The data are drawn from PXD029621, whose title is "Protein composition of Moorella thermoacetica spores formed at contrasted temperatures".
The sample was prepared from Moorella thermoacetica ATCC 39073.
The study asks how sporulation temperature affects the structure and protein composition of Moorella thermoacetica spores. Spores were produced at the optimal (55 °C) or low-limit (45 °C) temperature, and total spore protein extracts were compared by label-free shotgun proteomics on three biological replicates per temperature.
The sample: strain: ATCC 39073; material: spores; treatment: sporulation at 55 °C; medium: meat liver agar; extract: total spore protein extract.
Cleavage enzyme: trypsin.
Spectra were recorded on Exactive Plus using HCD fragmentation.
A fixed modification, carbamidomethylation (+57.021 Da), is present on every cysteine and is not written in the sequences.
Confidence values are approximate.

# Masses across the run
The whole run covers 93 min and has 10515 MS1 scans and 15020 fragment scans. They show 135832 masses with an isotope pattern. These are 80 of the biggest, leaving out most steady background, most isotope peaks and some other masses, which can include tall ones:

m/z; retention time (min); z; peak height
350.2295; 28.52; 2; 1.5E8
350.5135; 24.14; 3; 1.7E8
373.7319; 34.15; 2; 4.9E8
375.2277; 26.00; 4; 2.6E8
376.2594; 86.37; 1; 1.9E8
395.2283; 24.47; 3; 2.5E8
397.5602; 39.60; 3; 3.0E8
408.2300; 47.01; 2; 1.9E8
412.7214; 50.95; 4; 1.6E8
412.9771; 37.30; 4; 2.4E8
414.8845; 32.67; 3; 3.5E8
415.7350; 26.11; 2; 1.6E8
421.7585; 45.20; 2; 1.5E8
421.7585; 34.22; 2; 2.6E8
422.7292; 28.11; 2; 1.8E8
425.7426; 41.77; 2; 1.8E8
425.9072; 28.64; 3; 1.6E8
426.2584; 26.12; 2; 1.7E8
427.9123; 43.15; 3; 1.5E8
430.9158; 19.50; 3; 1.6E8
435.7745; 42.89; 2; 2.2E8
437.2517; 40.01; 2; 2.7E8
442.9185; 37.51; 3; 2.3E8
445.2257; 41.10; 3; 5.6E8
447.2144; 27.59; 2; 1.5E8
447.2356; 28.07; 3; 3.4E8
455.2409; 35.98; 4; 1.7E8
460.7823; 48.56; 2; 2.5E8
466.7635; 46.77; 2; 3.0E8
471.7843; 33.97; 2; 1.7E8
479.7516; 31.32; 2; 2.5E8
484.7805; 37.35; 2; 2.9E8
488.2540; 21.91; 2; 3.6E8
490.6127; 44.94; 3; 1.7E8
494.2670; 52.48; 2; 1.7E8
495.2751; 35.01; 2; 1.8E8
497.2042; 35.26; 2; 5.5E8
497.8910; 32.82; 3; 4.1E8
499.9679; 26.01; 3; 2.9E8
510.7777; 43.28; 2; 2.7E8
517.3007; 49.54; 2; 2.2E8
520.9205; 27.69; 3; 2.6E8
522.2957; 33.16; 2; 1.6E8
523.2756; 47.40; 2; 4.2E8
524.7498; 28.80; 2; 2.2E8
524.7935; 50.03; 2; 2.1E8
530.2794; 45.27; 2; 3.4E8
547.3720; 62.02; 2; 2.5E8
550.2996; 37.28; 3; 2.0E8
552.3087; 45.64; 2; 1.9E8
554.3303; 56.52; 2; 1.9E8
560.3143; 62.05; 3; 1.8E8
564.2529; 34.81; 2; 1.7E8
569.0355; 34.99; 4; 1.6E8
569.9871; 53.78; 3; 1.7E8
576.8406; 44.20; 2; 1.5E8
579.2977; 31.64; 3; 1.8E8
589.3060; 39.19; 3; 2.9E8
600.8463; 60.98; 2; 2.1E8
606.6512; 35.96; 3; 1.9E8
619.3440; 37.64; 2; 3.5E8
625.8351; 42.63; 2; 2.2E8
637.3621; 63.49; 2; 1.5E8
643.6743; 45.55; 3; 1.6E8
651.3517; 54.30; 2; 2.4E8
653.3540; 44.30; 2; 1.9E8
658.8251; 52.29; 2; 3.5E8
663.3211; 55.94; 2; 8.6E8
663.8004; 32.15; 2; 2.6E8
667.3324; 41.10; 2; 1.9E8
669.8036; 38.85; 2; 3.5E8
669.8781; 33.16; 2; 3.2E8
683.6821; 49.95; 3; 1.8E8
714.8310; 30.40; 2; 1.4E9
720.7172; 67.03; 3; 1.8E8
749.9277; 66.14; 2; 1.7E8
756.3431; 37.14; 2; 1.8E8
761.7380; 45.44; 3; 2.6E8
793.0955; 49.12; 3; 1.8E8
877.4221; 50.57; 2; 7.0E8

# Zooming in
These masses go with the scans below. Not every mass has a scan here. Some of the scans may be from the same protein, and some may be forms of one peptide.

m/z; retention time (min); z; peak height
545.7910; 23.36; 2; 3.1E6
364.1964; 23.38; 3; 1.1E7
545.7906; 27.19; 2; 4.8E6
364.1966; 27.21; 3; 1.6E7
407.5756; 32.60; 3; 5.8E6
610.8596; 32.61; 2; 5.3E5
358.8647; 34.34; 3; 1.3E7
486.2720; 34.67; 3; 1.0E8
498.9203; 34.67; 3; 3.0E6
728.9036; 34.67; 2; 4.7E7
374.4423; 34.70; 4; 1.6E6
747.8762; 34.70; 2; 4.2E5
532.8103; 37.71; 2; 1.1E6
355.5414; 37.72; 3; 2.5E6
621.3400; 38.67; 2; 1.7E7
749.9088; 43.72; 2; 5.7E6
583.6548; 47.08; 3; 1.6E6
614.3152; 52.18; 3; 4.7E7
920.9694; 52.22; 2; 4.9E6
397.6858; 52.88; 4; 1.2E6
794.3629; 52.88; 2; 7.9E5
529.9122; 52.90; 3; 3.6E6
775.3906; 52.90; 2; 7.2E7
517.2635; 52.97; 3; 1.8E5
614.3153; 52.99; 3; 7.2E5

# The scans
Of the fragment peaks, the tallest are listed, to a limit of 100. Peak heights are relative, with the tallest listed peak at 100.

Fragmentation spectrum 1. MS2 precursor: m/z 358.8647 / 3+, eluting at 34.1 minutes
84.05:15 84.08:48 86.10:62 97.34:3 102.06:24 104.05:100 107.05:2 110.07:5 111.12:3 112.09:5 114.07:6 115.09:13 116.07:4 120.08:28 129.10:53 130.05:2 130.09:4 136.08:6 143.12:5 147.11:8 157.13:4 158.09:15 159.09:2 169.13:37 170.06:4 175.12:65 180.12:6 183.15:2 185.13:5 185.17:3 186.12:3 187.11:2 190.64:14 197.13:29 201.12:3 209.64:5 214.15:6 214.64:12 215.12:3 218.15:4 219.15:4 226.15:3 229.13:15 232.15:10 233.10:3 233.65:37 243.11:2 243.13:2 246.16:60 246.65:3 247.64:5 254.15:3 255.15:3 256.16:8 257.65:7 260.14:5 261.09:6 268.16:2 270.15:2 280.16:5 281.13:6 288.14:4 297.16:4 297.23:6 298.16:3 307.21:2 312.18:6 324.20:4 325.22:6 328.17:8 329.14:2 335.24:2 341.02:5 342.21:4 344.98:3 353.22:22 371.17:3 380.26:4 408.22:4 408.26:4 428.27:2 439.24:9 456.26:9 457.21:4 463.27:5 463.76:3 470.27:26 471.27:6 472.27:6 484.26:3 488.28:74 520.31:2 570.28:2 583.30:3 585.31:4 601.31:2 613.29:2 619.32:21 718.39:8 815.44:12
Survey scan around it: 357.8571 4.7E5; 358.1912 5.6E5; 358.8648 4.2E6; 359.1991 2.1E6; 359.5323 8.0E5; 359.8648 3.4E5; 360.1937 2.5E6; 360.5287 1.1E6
Assignment: MKPVMELAR - 99%
Fragment matches:
104.05: Imm-M
488.28: y4
175.12: y1
86.10: Imm-L/I
246.16: y2
84.08: Imm-K-NH3
169.13: int. PV-CO
197.13: int. PV
470.27: y4-H2O
102.06: Imm-E
619.32: y5
229.13: y2-NH3
84.05: Imm-E-H2O
158.09: y1-NH3
815.44: y7
456.26: b4
439.24: b4-NH3
328.17: int. PVM
718.39: y6
472.27: y8²⁺
261.09: int. ME
180.12: y3²⁺
325.22: int. KPV
463.27: y8-H2O²⁺
112.09: Imm-R-NH3
260.14: b2
185.13: int. LA
457.21: int. PVME
342.21: y3-NH3
157.13: int. LA-CO
408.22: y7²⁺
463.76: y8-NH3²⁺
226.15: int. KP
233.10: int. ME-CO
601.31: y5-H2O
243.11: b2-NH3
570.28: b5-NH3
428.27: a4
243.13: int. EL

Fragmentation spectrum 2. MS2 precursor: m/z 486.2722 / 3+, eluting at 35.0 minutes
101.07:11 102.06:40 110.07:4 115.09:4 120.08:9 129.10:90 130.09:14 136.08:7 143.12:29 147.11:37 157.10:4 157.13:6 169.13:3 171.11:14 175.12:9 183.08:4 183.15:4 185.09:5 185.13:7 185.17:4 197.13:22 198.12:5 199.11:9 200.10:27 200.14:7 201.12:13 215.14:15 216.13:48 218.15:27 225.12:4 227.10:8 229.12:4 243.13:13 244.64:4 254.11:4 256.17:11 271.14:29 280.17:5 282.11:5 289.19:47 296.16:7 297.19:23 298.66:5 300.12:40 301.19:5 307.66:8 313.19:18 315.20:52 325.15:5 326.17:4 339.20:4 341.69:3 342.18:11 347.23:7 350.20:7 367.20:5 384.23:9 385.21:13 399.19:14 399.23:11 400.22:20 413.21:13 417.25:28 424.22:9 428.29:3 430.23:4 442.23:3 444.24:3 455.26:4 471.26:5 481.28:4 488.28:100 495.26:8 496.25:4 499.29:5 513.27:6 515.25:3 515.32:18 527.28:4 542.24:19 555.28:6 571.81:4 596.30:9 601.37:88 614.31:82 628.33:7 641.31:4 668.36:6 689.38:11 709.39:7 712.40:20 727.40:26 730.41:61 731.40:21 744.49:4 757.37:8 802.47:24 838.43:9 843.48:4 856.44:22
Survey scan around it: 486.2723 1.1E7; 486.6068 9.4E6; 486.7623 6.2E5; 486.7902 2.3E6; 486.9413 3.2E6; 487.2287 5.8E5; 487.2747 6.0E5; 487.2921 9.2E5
Assignment: SKVPSDIEIAQAAK - 99%
Fragment matches:
488.28: y5
129.10: y1-H2O
601.37: y6
614.31: b6
730.41: y7
315.20: b3
216.13: b2
289.19: y3
102.06: Imm-E
300.12: int. PSD
147.11: y1
271.14: int. AQA
417.25: y4
218.15: y2
200.10: int. AQ
727.40: b7
297.19: b3-H2O
856.44: b8
197.13: int. VP
400.22: y4-NH3
712.40: y7-H2O
542.24: int. PSDIE
313.19: int. IAQ
215.14: int. IE-CO
130.09: y1-NH3
399.19: int. VPSD
413.21: int. PSDI
243.13: int. IE
201.12: y2-NH3
342.18: int. AQAA
101.07: Imm-Q
399.23: y4-H2O
596.30: b6-H2O
384.23: int. IAQA
838.43: b8-H2O
199.11: b2-NH3
307.66: b6²⁺
709.39: b7-H2O
185.13: int. IA
200.14: y2-H2O
157.13: int. IA-CO
185.09: int. PS
471.26: y5-NH3
282.11: int. PSD-H2O
198.12: b2-H2O
499.29: b5
298.66: b6-H2O²⁺
301.19: y6²⁺
229.12: int. DI
157.10: int. PS-CO
571.81: y11²⁺
225.12: int. IE-H2O
244.64: y5²⁺
481.28: b5-H2O
442.23: int. EIAQ
169.13: int. VP-CO

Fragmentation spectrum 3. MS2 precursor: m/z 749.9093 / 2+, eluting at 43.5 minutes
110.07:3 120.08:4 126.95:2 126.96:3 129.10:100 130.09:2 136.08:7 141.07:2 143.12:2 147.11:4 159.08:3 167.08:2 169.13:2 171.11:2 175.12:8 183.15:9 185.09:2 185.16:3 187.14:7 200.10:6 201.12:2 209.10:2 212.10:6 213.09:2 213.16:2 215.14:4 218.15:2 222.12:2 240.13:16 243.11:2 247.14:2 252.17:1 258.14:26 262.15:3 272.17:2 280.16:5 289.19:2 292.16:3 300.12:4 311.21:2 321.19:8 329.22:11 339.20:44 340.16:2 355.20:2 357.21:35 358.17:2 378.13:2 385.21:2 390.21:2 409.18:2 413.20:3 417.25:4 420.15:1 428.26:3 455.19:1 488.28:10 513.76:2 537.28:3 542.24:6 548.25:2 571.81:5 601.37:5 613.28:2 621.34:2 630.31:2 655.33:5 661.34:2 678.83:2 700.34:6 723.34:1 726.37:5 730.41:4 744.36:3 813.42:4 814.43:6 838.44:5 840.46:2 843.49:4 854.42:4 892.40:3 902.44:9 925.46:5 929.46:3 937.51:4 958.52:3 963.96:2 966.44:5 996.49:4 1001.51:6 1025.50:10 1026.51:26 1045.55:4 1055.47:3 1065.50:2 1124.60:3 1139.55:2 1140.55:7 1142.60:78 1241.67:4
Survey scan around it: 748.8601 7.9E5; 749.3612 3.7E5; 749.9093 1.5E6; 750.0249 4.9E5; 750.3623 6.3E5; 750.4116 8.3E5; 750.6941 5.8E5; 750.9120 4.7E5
Relative to scan 2, the neutral mass is about 42.01 Da heavier. Recurring here: that scan's y1, y2, y3, y4, y5, y6, y7 and y11²⁺. Shifted by that mass: scan 2's b2 to 258.14, b3 to 357.21.
Assignment: (+42.01)-SKVPSDIEIAQAAK - 70%; or SK(+42.01)VPSDIEIAQAAK - 30%
Positional isomers that this scan does not fully resolve.
Fragment matches (best match):
129.10: y1-H2O
1142.60: y11
339.20: b3-H2O
357.21: b3
258.14: b2
240.13: b2-H2O
329.22: a3
488.28: y5
542.24: int. PSDIE
200.10: int. AQ
571.81: y11²⁺
601.37: y6
655.33: int. PSDIEI
1045.55: y10
147.11: y1
417.25: y4
1241.67: y12
843.49: y8
300.12: int. PSD
730.41: y7
958.52: y9
1124.60: y11-H2O
413.20: int. PSDI
218.15: y2
289.19: y3
130.09: y1-NH3
385.21: b7²⁺
621.34: y12²⁺
201.12: y2-NH3
167.08: int. PS-H2O
185.09: int. PS
Probable co-eluting peptide: GTAQNPDIYFQSR (2+, m/z 748.86): b2 159.08, y1 175.12, y2 262.15, b4 358.17, y3 390.21, y4 537.28, y5 700.34, y6 813.42, y8 1025.50, y9 1139.55

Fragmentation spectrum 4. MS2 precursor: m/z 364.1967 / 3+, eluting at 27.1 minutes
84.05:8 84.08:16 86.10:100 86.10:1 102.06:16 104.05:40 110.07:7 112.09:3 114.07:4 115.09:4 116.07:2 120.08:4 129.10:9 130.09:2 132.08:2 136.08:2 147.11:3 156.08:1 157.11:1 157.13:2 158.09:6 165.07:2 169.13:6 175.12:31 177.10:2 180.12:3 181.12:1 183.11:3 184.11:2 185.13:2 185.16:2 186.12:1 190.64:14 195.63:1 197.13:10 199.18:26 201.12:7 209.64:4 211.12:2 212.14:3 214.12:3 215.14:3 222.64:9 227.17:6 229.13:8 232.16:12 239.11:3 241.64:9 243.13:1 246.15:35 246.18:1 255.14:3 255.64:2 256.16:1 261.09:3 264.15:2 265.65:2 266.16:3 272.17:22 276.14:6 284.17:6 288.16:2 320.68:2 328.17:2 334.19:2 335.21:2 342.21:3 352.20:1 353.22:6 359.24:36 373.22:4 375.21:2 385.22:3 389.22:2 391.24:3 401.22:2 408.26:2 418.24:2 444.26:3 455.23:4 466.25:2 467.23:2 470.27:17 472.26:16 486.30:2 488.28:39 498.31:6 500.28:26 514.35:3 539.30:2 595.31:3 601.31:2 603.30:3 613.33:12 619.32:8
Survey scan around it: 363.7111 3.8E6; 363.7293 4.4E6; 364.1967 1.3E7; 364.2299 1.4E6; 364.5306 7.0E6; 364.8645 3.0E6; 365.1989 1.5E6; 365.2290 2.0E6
Relative to scan 1, the neutral mass is about 16.00 Da heavier. Recurring here: that scan's y1, y2, y3²⁺, y4 and y5. Shifted by that mass: that scan's b2 to 276.14, b4 to 472.26.
Assignment: M(+15.99)KPVMELAR - 99%
Fragment matches:
86.10: Imm-L/I
104.05: Imm-M
488.28: y4
359.24: y3
246.15: y2
175.12: y1
470.27: y4-H2O
472.26: b4
84.08: Imm-K-NH3
102.06: Imm-E
197.13: int. PV
619.32: y5
84.05: Imm-E-H2O
229.13: y2-NH3
276.14: b2
169.13: int. PV-CO
158.09: y1-NH3
455.23: b4-NH3
180.12: y3²⁺
212.14: b2-CH4SO
342.21: y3-NH3
444.26: a4
112.09: Imm-R-NH3
261.09: int. ME
603.30: b5
215.14: int. EL-CO
157.13: int. LA-CO
539.30: b5-CH4SO
328.17: int. PVM
408.26: b4-CH4SO
601.31: y5-H2O
185.13: int. LA
243.13: int. EL
157.11: y1-H2O

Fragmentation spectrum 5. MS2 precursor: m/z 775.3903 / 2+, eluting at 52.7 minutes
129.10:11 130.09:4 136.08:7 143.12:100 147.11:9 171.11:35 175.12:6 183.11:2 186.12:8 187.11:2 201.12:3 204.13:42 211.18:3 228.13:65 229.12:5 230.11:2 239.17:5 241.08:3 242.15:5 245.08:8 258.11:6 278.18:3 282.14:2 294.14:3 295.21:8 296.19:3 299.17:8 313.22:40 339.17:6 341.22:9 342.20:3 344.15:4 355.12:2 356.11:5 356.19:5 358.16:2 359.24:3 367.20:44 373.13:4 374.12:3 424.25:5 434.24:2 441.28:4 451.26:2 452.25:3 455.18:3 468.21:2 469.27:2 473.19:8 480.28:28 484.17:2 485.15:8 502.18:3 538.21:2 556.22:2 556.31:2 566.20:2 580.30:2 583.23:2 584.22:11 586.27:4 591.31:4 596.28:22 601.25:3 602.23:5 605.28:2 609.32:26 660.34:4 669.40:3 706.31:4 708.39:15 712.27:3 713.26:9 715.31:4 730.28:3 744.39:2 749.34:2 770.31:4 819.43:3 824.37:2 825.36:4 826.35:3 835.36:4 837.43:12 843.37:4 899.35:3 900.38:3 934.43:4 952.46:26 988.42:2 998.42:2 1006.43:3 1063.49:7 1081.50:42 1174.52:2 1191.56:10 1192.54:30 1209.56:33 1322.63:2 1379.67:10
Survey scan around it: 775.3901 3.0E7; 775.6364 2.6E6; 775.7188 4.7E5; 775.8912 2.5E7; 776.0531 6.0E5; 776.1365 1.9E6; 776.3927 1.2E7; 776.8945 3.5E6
Assignment: GLGIQEDEVELYGK - 99%
Fragment matches:
143.12: a2
228.13: b3
367.20: y3
204.13: y2
1081.50: y9
313.22: a4
171.11: b2
1209.56: y10
1192.54: y10-NH3
480.28: y4
952.46: y8
609.32: y5
596.28: y10-H2O²⁺
708.39: y6
837.43: y7
129.10: y1-H2O
1191.56: y10-H2O
1379.67: y12
341.22: b4
147.11: y1
473.19: int. EDEV
186.12: y2-H2O
245.08: int. ED
299.17: int. GIQ
1063.49: y9-H2O
136.08: Imm-Y
258.11: int. QE
242.15: int. IQ
229.12: int. EV
356.11: int. EDE-H2O
591.31: y5-H2O
130.09: y1-NH3
344.15: int. DEV
441.28: a5
825.36: b8-NH3
373.13: int. QED
502.18: int. QEDE
452.25: b5-NH3
374.12: int. EDE
201.12: int. EV-CO
819.43: y7-H2O
1322.63: y11
605.28: y10²⁺
358.16: int. EVE
230.11: int. QE-CO
469.27: b5
451.26: b5-H2O
187.11: y2-NH3
355.12: int. QED-H2O
824.37: b8-H2O
580.30: b6-H2O

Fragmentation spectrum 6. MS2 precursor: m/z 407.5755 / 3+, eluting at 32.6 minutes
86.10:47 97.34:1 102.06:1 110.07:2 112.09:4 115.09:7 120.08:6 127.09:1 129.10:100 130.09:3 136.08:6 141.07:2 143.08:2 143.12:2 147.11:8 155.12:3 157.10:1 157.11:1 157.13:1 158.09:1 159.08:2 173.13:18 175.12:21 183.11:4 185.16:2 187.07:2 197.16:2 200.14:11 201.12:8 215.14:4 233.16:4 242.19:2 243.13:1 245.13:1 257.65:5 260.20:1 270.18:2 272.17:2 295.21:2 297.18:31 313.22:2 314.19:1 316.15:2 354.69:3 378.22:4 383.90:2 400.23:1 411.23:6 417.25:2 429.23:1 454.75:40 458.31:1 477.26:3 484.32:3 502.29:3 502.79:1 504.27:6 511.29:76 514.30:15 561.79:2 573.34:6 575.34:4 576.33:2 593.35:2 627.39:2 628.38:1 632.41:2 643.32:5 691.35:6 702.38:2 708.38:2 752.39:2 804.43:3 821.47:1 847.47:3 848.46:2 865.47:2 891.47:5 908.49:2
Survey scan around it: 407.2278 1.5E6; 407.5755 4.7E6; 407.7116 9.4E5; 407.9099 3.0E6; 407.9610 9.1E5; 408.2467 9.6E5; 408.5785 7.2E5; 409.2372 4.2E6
Assignment: AKISLDVYRR - 99%
Fragment matches:
511.29: y8²⁺
86.10: Imm-L/I
454.75: y7²⁺
297.18: y4²⁺
175.12: y1
173.13: int. IS-CO
200.14: b2
201.12: int. IS
411.23: y6²⁺
136.08: Imm-Y
691.35: y5-NH3
891.47: y7-NH3
112.09: Imm-R-NH3
575.34: y9²⁺
183.11: b2-NH3
477.26: y3-NH3
354.69: y5²⁺
502.29: y8-H2O²⁺
804.43: y6-NH3
576.33: y4-NH3
316.15: int. SLD
383.90: y9³⁺
295.21: b3-H2O
708.38: y5
313.22: b3
908.49: y7
593.35: y4
242.19: int. KI
429.23: int. ISLD
314.19: y2-NH3
158.09: y1-NH3
821.47: y6
157.11: y1-H2O

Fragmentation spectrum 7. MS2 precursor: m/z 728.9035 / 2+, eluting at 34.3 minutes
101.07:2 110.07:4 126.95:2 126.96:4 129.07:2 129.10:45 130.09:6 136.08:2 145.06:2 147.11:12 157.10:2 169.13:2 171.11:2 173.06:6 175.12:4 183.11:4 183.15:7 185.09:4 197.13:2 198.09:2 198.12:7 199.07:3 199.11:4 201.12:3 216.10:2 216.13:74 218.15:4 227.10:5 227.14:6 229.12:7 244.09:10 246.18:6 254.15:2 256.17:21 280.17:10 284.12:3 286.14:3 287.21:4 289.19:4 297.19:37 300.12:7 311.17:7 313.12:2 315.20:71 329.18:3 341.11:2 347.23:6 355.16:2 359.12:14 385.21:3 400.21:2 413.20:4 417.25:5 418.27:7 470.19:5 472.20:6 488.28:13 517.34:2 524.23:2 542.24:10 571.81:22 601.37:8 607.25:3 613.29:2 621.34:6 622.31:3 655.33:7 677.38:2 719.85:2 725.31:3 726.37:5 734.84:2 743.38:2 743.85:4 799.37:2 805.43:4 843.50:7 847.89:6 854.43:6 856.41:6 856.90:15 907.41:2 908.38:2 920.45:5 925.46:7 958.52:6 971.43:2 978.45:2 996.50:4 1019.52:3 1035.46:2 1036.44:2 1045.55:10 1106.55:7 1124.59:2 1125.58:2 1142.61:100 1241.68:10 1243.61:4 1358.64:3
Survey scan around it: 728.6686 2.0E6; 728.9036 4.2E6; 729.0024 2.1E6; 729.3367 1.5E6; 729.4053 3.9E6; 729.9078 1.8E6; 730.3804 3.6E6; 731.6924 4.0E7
The same neutral mass as scan 2, at another charge. Shared peaks include that scan's b3, y1, y2, y3, y4, y5, y6 and y11²⁺.
Assignment: SKVPSDIEIAQAAK - 99%
Fragment matches:
1142.61: y11
216.13: b2
315.20: b3
129.10: y1-H2O
297.19: b3-H2O
571.81: y11²⁺
488.28: y5
147.11: y1
1045.55: y10
1241.68: y12
542.24: int. PSDIE
601.37: y6
655.33: int. PSDIEI
229.12: int. DI
300.12: int. PSD
843.50: y8
198.12: b2-H2O
958.52: y9
621.34: y12²⁺
130.09: y1-NH3
417.25: y4
287.21: a3
413.20: int. PSDI
199.11: b2-NH3
289.19: y3
218.15: y2
185.09: int. PS
201.12: y2-NH3
1124.59: y11-H2O
1125.58: y11-NH3
101.07: Imm-Q
197.13: int. VP
169.13: int. VP-CO
157.10: int. PS-CO

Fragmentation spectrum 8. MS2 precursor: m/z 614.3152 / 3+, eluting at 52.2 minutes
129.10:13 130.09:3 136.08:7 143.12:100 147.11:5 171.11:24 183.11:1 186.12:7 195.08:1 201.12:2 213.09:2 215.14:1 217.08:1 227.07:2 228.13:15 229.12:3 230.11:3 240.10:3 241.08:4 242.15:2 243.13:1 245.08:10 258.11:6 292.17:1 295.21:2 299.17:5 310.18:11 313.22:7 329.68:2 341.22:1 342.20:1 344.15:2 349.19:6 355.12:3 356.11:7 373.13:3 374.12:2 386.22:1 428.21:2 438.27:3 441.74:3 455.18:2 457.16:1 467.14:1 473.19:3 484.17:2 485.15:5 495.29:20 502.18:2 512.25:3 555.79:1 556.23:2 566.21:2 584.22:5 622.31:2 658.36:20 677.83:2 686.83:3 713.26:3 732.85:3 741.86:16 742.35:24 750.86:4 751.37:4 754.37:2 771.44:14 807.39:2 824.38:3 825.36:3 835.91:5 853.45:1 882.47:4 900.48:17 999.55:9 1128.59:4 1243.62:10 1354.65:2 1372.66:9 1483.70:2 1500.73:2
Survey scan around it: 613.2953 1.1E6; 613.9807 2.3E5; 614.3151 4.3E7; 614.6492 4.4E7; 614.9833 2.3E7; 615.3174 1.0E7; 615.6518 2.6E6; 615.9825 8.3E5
Relative to scan 5, the neutral mass is about 291.16 Da heavier. Shared peaks include that scan's b2, b3, b4 and y1. Moved by the same mass: that scan's y2 to 495.29 (y4 here), y3 to 658.36 (y5 here), y4 to 771.44 (y6 here), y5 to 900.48 (y7 here), y6 to 999.55 (y8 here).
Assignment: GLGIQEDEVELYGKYK - 99%
Fragment matches:
143.12: a2
171.11: b2
742.35: y12-NH3²⁺
495.29: y4
658.36: y5
900.48: y7
741.86: y12-H2O²⁺
228.13: b3
771.44: y6
129.10: y1-H2O
310.18: y2
245.08: int. ED
1243.62: y10
999.55: y8
1372.66: y11
136.08: Imm-Y
313.22: a4
186.12: int. GK
356.11: int. EDE-H2O
258.11: int. QE
349.19: int. YGK
299.17: int. GIQ
147.11: y1
835.91: y14²⁺
1128.59: y9
751.37: y12²⁺ isotope
750.86: y12²⁺
882.47: y7-H2O
230.11: int. QE-CO
438.27: y3
473.19: int. EDEV
824.38: b8-H2O
512.25: int. YGKY
130.09: y1-NH3
686.83: y11²⁺
240.10: int. QE-H2O
373.13: int. QED
441.74: y7-H2O²⁺
229.12: int. EV
355.12: int. QED-H2O
825.36: b8-NH3
242.15: int. IQ
1354.65: y11-H2O
227.07: int. ED-H2O
677.83: y11-H2O²⁺
374.12: int. EDE
502.18: int. QEDE
1483.70: y12-NH3
622.31: y10²⁺
1500.73: y12
201.12: int. EV-CO
344.15: int. DEV
329.68: y5²⁺
428.21: int. GIQE
292.17: y2-H2O
243.13: int. EL
215.14: int. EL-CO
341.22: b4
555.79: y9-H2O²⁺
386.22: y6²⁺
342.20: int. VEL
217.08: int. ED-CO

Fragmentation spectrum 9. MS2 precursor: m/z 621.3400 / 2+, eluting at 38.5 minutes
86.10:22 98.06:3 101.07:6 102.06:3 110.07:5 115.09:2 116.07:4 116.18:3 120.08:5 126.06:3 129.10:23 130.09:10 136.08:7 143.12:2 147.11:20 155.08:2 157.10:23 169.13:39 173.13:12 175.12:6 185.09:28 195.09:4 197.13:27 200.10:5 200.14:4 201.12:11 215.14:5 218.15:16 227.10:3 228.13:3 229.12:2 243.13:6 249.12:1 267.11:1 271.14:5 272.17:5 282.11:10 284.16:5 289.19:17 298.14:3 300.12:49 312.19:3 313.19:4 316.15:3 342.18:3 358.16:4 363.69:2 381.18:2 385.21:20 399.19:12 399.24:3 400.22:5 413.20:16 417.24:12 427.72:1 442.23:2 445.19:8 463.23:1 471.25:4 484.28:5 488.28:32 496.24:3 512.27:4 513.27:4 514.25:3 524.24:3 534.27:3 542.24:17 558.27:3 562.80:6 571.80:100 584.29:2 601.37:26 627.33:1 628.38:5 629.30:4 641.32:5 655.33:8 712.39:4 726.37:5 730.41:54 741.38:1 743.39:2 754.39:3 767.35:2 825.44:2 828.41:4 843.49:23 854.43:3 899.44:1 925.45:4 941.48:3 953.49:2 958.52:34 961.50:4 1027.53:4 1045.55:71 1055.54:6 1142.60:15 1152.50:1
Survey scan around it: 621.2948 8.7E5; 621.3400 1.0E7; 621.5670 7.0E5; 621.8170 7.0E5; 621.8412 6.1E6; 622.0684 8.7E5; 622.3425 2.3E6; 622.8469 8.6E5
Relative to scan 7, the neutral mass is about 215.13 Da lighter. The peaks in common include scan 7's y4, y5, y6, y8, y9, y10, y11 and y11²⁺.
Assignment: VPSDIEIAQAAK - 99%
Fragment matches:
571.80: y11²⁺
1045.55: y10
730.41: y7
300.12: int. PSD
169.13: a2
958.52: y9
488.28: y5
185.09: int. PS
197.13: b2
601.37: y6
843.49: y8
129.10: y1-H2O
157.10: int. PS-CO
86.10: Imm-L/I
147.11: y1
289.19: y3
542.24: int. PSDIE
413.20: int. PSDI
218.15: y2
1142.60: y11
399.19: b4
417.24: y4
201.12: y2-NH3
282.11: int. PSD-H2O
130.09: y1-NH3
445.19: int. SDIE
655.33: int. PSDIEI
562.80: y11-H2O²⁺
101.07: Imm-Q
243.13: int. IE
284.16: b3
484.28: a5
271.14: int. AQA
215.14: int. IE-CO
641.32: b6
200.10: int. AQ
200.14: y2-H2O
358.16: int. DIE
512.27: b5
1027.53: y10-H2O
712.39: y7-H2O
313.19: int. IAQ
399.24: y4-H2O
342.18: int. AQAA
102.06: Imm-E
298.14: int. SDI-H2O
316.15: int. SDI
754.39: b7
442.23: int. EIAQ
229.12: int. DI
381.18: b4-H2O
825.44: b8
953.49: b9

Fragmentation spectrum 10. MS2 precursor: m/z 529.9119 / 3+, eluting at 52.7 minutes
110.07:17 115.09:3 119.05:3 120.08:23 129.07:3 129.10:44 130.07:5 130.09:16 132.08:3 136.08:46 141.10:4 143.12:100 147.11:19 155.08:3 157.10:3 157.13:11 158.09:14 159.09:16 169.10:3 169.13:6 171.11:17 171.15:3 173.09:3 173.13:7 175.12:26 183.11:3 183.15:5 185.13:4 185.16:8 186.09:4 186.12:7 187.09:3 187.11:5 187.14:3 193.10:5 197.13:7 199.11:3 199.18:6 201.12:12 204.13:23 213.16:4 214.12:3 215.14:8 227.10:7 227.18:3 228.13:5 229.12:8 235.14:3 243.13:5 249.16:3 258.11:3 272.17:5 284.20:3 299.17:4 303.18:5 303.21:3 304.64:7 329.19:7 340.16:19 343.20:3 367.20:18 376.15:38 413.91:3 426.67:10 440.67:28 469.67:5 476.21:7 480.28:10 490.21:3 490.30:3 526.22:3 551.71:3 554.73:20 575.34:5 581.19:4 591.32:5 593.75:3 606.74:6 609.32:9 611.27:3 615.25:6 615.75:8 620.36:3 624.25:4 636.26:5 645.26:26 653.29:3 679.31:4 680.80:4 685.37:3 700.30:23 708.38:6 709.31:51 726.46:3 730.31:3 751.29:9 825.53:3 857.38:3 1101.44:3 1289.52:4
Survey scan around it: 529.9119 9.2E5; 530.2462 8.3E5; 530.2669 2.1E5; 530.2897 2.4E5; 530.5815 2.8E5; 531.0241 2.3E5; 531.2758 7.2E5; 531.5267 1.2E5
Against scan 5, this peptide measures about 37.95 Da heavier. Shared peaks include that scan's b2, b3, y1, y2, y3, y4 and y5. Moved by the same mass, divided by the ion's charge: scan 5's y10²⁺ to 624.25.
Assignment: GLGIQEDEVELYGK plus a calcium ion in place of two protons (+37.947 Da), site not determined - 90%
Fragment matches:
143.12: a2
709.31: y12²⁺
136.08: Imm-Y
129.10: y1-H2O
204.13: y2
700.30: y12-H2O²⁺
147.11: y1
367.20: y3
171.11: b2
130.09: y1-NH3
201.12: int. EV-CO
480.28: y4
751.29: b7
609.32: y5
215.14: int. EL-CO
229.12: int. EV
615.75: y10-NH3²⁺
186.12: y2-H2O
615.25: y10-H2O²⁺
243.13: int. EL
187.11: y2-NH3
228.13: b3
591.32: y5-H2O
624.25: y10²⁺
299.17: int. GIQ
680.80: y11²⁺
1101.44: y9-H2O
284.20: int. LGI

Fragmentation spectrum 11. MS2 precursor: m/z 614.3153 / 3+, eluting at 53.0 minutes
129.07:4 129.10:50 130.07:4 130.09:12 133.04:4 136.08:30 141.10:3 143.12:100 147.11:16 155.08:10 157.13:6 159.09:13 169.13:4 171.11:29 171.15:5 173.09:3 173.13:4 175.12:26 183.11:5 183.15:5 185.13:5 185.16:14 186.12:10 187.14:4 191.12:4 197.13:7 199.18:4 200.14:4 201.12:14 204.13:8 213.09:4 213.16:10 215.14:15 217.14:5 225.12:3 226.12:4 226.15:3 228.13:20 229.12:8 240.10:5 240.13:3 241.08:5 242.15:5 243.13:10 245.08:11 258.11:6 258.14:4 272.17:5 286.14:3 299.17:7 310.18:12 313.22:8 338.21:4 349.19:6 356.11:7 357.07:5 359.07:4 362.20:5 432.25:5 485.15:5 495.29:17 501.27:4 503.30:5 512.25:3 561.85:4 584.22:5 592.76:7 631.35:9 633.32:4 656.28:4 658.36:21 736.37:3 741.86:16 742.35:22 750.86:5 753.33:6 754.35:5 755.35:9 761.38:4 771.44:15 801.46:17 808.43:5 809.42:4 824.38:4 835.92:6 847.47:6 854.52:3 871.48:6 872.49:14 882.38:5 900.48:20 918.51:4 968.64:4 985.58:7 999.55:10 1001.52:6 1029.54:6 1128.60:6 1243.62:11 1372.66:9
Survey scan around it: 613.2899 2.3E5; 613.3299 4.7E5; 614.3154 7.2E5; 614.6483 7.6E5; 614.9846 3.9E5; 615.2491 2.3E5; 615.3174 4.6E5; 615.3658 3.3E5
The same precursor as scan 8. The peaks in common include scan 8's y6, y7, y8, y9, y10, y11, y12²⁺ and y14²⁺.
Assignment: GLGIQEDEVELYGKYK - 99%
Fragment matches:
143.12: a2
129.10: y1-H2O
136.08: Imm-Y
171.11: b2
742.35: y12-NH3²⁺
658.36: y5
228.13: b3
900.48: y7
495.29: y4
741.86: y12-H2O²⁺
147.11: y1
215.14: int. EL-CO
771.44: y6
201.12: int. EV-CO
310.18: y2
130.09: y1-NH3
245.08: int. ED
1243.62: y10
186.12: int. GK
999.55: y8
243.13: int. EL
1372.66: y11
229.12: int. EV
299.17: int. GIQ
349.19: int. YGK
1128.60: y9
258.11: int. QE
835.92: y14²⁺
242.15: int. IQ
750.86: y12²⁺
240.10: int. QE-H2O
824.38: b8-H2O
200.14: a3
225.12: int. EL-H2O
512.25: int. YGKY

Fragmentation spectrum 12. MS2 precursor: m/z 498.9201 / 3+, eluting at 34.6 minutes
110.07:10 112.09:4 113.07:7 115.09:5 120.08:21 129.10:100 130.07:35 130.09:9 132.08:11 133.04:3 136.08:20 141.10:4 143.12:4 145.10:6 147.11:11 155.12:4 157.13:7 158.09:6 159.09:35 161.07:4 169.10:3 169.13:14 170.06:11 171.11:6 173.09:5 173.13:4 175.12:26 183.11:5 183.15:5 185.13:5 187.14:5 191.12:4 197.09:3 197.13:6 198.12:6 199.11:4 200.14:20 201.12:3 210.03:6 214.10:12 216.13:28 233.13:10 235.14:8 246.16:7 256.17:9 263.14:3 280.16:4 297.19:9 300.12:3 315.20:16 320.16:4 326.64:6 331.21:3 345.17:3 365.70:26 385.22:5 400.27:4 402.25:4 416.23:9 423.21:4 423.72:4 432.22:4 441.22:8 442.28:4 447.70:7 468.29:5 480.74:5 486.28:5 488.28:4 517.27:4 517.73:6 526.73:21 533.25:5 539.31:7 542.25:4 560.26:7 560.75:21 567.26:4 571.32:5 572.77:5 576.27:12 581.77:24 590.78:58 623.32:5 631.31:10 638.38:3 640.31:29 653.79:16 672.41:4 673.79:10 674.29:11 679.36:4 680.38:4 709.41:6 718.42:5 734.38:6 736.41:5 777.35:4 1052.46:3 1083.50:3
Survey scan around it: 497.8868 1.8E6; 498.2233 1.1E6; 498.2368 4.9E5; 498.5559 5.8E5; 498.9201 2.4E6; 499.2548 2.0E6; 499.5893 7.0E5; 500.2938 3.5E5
Compared with scan 2, this peptide measures about 37.94 Da heavier. Shared peaks include that scan's b2, b3, y1 and y5. Shifted by that mass, divided by the ion's charge: that scan's y11²⁺ to 590.78.
Assignment: SKVPSDIEIAQAAK plus a calcium ion in place of two protons (+37.947 Da), site not determined - 90%
Fragment matches:
129.10: y1-H2O
590.78: y11²⁺
640.31: y12²⁺
216.13: b2
581.77: y11-H2O²⁺
200.14: y2-H2O
315.20: b3
147.11: y1
631.31: y12-H2O²⁺
297.19: b3-H2O
130.09: y1-NH3
441.22: y8²⁺
447.70: b8²⁺
198.12: b2-H2O
145.10: y3²⁺
533.25: y10-H2O²⁺
542.25: y10²⁺
488.28: y5
432.22: y8-H2O²⁺
199.11: b2-NH3
1083.50: y10
201.12: y2-NH3
300.12: int. PSD

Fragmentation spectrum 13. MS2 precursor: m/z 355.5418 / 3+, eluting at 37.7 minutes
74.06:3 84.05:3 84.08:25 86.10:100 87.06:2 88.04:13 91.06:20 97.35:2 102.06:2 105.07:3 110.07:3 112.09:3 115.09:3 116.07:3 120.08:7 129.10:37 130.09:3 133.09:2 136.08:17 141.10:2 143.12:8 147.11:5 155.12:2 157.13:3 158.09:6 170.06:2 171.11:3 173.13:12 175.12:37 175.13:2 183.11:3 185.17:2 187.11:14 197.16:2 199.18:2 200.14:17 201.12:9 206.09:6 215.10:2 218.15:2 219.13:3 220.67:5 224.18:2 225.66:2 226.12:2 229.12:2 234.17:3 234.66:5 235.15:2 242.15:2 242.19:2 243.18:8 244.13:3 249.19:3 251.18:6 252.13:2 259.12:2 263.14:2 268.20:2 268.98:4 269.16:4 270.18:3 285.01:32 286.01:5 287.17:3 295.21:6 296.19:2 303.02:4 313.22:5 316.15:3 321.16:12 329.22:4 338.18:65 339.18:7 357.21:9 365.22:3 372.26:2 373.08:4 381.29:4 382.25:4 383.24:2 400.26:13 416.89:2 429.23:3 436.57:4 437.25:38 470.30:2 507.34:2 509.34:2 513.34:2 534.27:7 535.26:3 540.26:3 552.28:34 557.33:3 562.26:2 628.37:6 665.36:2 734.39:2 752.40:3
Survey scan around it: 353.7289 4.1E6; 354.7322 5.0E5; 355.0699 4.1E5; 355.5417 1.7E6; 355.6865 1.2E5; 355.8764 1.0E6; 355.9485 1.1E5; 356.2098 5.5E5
Relative to scan 6, the neutral mass is about 156.10 Da lighter. The peaks in common include that scan's b2, b3 and y1. Moved by the same mass, divided by the ion's charge: scan 6's y4 to 437.25 (y3 here), y4²⁺ to 219.13 (y3²⁺ here), y5 to 552.28 (y4 here), y6 to 665.36 (y5 here), y7 to 752.40 (y6 here).
Assignment: AKISLDVYR - 99%
Fragment matches:
86.10: Imm-L/I
338.18: y2
437.25: y3
175.12: y1
552.28: y4
84.08: Imm-K-NH3
200.14: b2
136.08: Imm-Y
187.11: int. DV-CO
88.04: Imm-D
400.26: b4
321.16: y2-NH3
173.13: int. IS-CO
201.12: int. IS
534.27: y4-H2O
158.09: y1-NH3
295.21: b3-H2O
628.37: b6
313.22: b3
382.25: b4-H2O
329.22: int. KIS
752.40: y6
219.13: y3²⁺
429.23: int. ISLD
183.11: b2-NH3
112.09: Imm-R-NH3
316.15: int. SLD
296.19: b3-NH3
215.10: int. DV
513.34: b5
235.15: int. VY-CO
263.14: int. VY
229.12: int. LD
242.19: int. KI
372.26: a4
734.39: y6-H2O
665.36: y5

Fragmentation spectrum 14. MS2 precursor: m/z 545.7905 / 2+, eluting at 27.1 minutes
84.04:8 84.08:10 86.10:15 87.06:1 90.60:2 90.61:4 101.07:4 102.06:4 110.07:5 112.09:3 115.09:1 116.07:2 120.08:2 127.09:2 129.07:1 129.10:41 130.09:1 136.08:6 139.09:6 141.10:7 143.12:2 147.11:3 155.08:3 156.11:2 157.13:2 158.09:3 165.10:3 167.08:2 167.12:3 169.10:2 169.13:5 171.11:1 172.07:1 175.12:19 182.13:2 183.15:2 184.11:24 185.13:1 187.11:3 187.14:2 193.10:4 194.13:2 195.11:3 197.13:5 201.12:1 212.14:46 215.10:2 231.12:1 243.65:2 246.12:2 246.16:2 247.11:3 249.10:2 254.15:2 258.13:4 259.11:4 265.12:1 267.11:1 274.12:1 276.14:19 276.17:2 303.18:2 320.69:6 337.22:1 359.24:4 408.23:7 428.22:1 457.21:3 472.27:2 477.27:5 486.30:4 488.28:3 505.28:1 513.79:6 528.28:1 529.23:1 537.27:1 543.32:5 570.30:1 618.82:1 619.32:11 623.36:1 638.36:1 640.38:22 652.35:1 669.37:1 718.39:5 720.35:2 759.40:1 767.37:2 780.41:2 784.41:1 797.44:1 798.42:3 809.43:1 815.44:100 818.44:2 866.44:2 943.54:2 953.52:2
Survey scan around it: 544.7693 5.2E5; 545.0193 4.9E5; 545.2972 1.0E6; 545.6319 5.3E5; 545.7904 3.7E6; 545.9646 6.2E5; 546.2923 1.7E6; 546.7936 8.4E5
The same neutral mass as scan 4, in a different charge state and at about the same time. The peaks in common include scan 4's b2, y1, y2, y3, y4 and y5.
Assignment: M(+15.99)KPVMELAR - 99%
Fragment matches:
815.44: y7
212.14: b2-CH4SO
175.12: y1
276.14: b2
86.10: Imm-L/I
619.32: y5
84.08: Imm-K-NH3
84.04: Imm-E-H2O
408.23: y7²⁺
513.79: parent-CH4SO²⁺
718.39: y6
359.24: y3
102.06: Imm-E
259.11: b2-NH3
258.13: b2-H2O
488.28: y4
457.21: int. PVME
112.09: Imm-R-NH3
158.09: y1-NH3
798.42: y7-NH3
246.16: y2
472.27: y8²⁺
943.54: y8
570.30: int. PVMEL
537.27: parent-NH3²⁺
797.44: y7-H2O
Probable co-eluting peptide: VDGRPIGNGQPGPITR (3+, m/z 545.30): b2 215.10, y2 276.17, b4 428.22, y4 486.30, y5 543.32, b6 638.36, y6 640.38, b8 809.43, b9 866.44

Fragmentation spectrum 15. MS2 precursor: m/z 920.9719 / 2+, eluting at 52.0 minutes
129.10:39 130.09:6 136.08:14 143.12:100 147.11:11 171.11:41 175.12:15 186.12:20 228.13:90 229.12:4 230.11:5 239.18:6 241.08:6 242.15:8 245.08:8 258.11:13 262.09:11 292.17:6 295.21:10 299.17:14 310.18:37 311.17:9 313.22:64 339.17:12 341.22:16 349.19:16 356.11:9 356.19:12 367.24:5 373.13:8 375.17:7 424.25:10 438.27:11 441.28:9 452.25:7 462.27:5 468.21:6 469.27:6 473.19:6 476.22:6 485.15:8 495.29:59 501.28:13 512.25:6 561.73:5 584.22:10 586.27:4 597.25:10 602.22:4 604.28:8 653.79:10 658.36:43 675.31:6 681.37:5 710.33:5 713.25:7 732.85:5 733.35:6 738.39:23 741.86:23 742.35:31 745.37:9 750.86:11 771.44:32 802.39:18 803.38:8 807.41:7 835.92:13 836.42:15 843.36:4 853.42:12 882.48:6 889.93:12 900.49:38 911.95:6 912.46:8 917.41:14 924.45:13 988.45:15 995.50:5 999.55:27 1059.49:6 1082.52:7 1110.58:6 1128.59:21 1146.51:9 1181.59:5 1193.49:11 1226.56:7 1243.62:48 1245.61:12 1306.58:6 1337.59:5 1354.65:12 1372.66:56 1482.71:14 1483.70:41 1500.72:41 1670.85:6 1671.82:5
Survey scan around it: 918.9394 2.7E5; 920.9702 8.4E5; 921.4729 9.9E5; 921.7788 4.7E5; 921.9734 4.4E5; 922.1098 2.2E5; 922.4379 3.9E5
Same neutral mass as scan 11, in a different charge state. The peaks in common include that scan's y6, y7, y8, y9, y10, y11, y12²⁺ and y14²⁺.
Assignment: GLGIQEDEVELYGKYK - 99%
Fragment matches:
143.12: a2
228.13: b3
313.22: a4
495.29: y4
1372.66: y11
1243.62: y10
658.36: y5
1483.70: y12-NH3
171.11: b2
1500.72: y12
129.10: y1-H2O
900.49: y7
310.18: y2
771.44: y6
742.35: y12-NH3²⁺
999.55: y8
741.86: y12-H2O²⁺
1128.59: y9
186.12: int. GK
341.22: b4
349.19: int. YGK
836.42: y14²⁺ isotope
299.17: int. GIQ
1482.71: y12-H2O
136.08: Imm-Y
258.11: int. QE
835.92: y14²⁺
1354.65: y11-H2O
147.11: y1
750.86: y12²⁺
438.27: y3
441.28: a5
373.13: int. QED
242.15: int. IQ
245.08: int. ED
912.46: parent-NH3²⁺
807.41: y13²⁺
452.25: b5-NH3
512.25: int. YGKY
1110.58: y9-H2O
473.19: int. EDEV
130.09: y1-NH3
469.27: b5
292.17: y2-H2O
882.48: y7-H2O
230.11: int. QE-CO
462.27: int. LYGK
229.12: int. EV

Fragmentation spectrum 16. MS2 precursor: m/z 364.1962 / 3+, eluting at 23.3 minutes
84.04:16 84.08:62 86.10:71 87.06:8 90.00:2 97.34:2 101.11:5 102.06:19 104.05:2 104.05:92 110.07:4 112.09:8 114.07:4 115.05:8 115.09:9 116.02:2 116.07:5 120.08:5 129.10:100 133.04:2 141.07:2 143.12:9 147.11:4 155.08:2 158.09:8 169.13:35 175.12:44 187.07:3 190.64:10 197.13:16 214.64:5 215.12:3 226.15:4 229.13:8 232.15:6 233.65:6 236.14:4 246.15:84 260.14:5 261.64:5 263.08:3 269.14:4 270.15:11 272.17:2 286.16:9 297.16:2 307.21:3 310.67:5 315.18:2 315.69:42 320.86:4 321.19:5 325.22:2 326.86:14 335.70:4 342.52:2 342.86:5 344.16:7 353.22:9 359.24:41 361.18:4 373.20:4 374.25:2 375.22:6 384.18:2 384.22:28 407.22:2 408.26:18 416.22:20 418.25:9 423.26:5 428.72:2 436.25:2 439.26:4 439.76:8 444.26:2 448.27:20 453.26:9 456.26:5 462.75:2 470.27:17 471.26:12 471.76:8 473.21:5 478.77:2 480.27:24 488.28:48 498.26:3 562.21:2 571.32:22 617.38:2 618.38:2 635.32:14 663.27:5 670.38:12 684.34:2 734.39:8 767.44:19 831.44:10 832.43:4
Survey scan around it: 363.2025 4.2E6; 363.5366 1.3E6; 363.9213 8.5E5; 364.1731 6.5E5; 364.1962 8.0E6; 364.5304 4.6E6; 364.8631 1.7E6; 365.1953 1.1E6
The same neutral mass as scan 14, at another charge, but 4 min earlier. A modification may sit on another residue here, which would move the fragments between the two sites. The peaks in common include that scan's y1, y2, y3 and y4.
Assignment: MKPVM(+15.99)ELAR - 99%
Fragment matches:
104.05: Imm-M
246.15: y2
86.10: Imm-L/I
84.08: Imm-K-NH3
488.28: y4
175.12: y1
359.24: y3
169.13: int. PV-CO
384.22: y7-CH4SO²⁺
480.27: y8²⁺
571.32: y5-CH4SO
416.22: y7²⁺
448.27: y8-CH4SO²⁺
767.44: y7-CH4SO
102.06: Imm-E
470.27: y4-H2O
197.13: int. PV
84.04: Imm-E-H2O
635.32: y5
670.38: y6-CH4SO
831.44: y7
112.09: Imm-R-NH3
734.39: y6
471.76: y8-NH3²⁺
229.13: y2-NH3
158.09: y1-NH3
344.16: int. PVM(+15.99)
456.26: b4
342.86: parent-CH4SO³⁺
473.21: int. PVM(+15.99)E
101.11: Imm-K
260.14: b2
226.15: int. KP
325.22: int. KPV
407.22: y7-H2O²⁺

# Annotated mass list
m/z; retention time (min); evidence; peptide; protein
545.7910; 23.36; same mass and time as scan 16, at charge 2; MKPVM(+15.99)ELAR; fhs
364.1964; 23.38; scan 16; MKPVM(+15.99)ELAR; fhs
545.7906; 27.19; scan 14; M(+15.99)KPVMELAR; fhs
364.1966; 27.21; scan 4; M(+15.99)KPVMELAR; fhs
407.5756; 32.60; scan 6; AKISLDVYRR; fhs
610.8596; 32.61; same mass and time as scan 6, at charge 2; AKISLDVYRR; fhs
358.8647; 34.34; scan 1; MKPVMELAR; fhs
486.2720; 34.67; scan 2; SKVPSDIEIAQAAK; fhs
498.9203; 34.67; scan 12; SKVPSDIEIAQAAK and a calcium ion in place of two protons (+37.947 Da), position not fixed by the fragments; fhs
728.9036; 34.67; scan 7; SKVPSDIEIAQAAK; fhs
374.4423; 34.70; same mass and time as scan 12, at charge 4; SKVPSDIEIAQAAK, carrying a calcium ion in place of two protons (+37.947 Da) at an undetermined site; fhs
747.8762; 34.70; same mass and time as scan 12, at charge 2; SKVPSDIEIAQAAK, carrying a calcium ion in place of two protons (+37.947 Da) at an undetermined site; fhs
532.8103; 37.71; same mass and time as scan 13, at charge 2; AKISLDVYR; fhs
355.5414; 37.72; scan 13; AKISLDVYR; fhs
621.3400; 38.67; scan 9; VPSDIEIAQAAK; fhs
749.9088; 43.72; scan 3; (+42.01)-SKVPSDIEIAQAAK (site uncertain); fhs
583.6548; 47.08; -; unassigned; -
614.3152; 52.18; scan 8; GLGIQEDEVELYGKYK; fhs
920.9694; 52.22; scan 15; GLGIQEDEVELYGKYK; fhs
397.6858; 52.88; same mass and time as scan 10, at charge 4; GLGIQEDEVELYGK with a calcium ion in place of two protons (+37.947 Da) (unlocalised); fhs
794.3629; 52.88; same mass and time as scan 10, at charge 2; GLGIQEDEVELYGK with a calcium ion in place of two protons (+37.947 Da); the site is not settled; fhs
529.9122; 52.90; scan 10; GLGIQEDEVELYGK, carrying a calcium ion in place of two protons (+37.947 Da) at an undetermined site; fhs
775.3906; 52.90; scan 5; GLGIQEDEVELYGK; fhs
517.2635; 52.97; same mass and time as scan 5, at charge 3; GLGIQEDEVELYGK; fhs
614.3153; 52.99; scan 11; GLGIQEDEVELYGKYK; fhs

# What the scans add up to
- Scans 1, 2, 3, 4, 5, 6, 7, 8, 9, 10, 11, 12, 13, 14, 15 and 16: 7 peptides of Formate--tetrahydrofolate ligase (fhs, Q2RM91). These scans cover residues 2-50 of its 559 residues.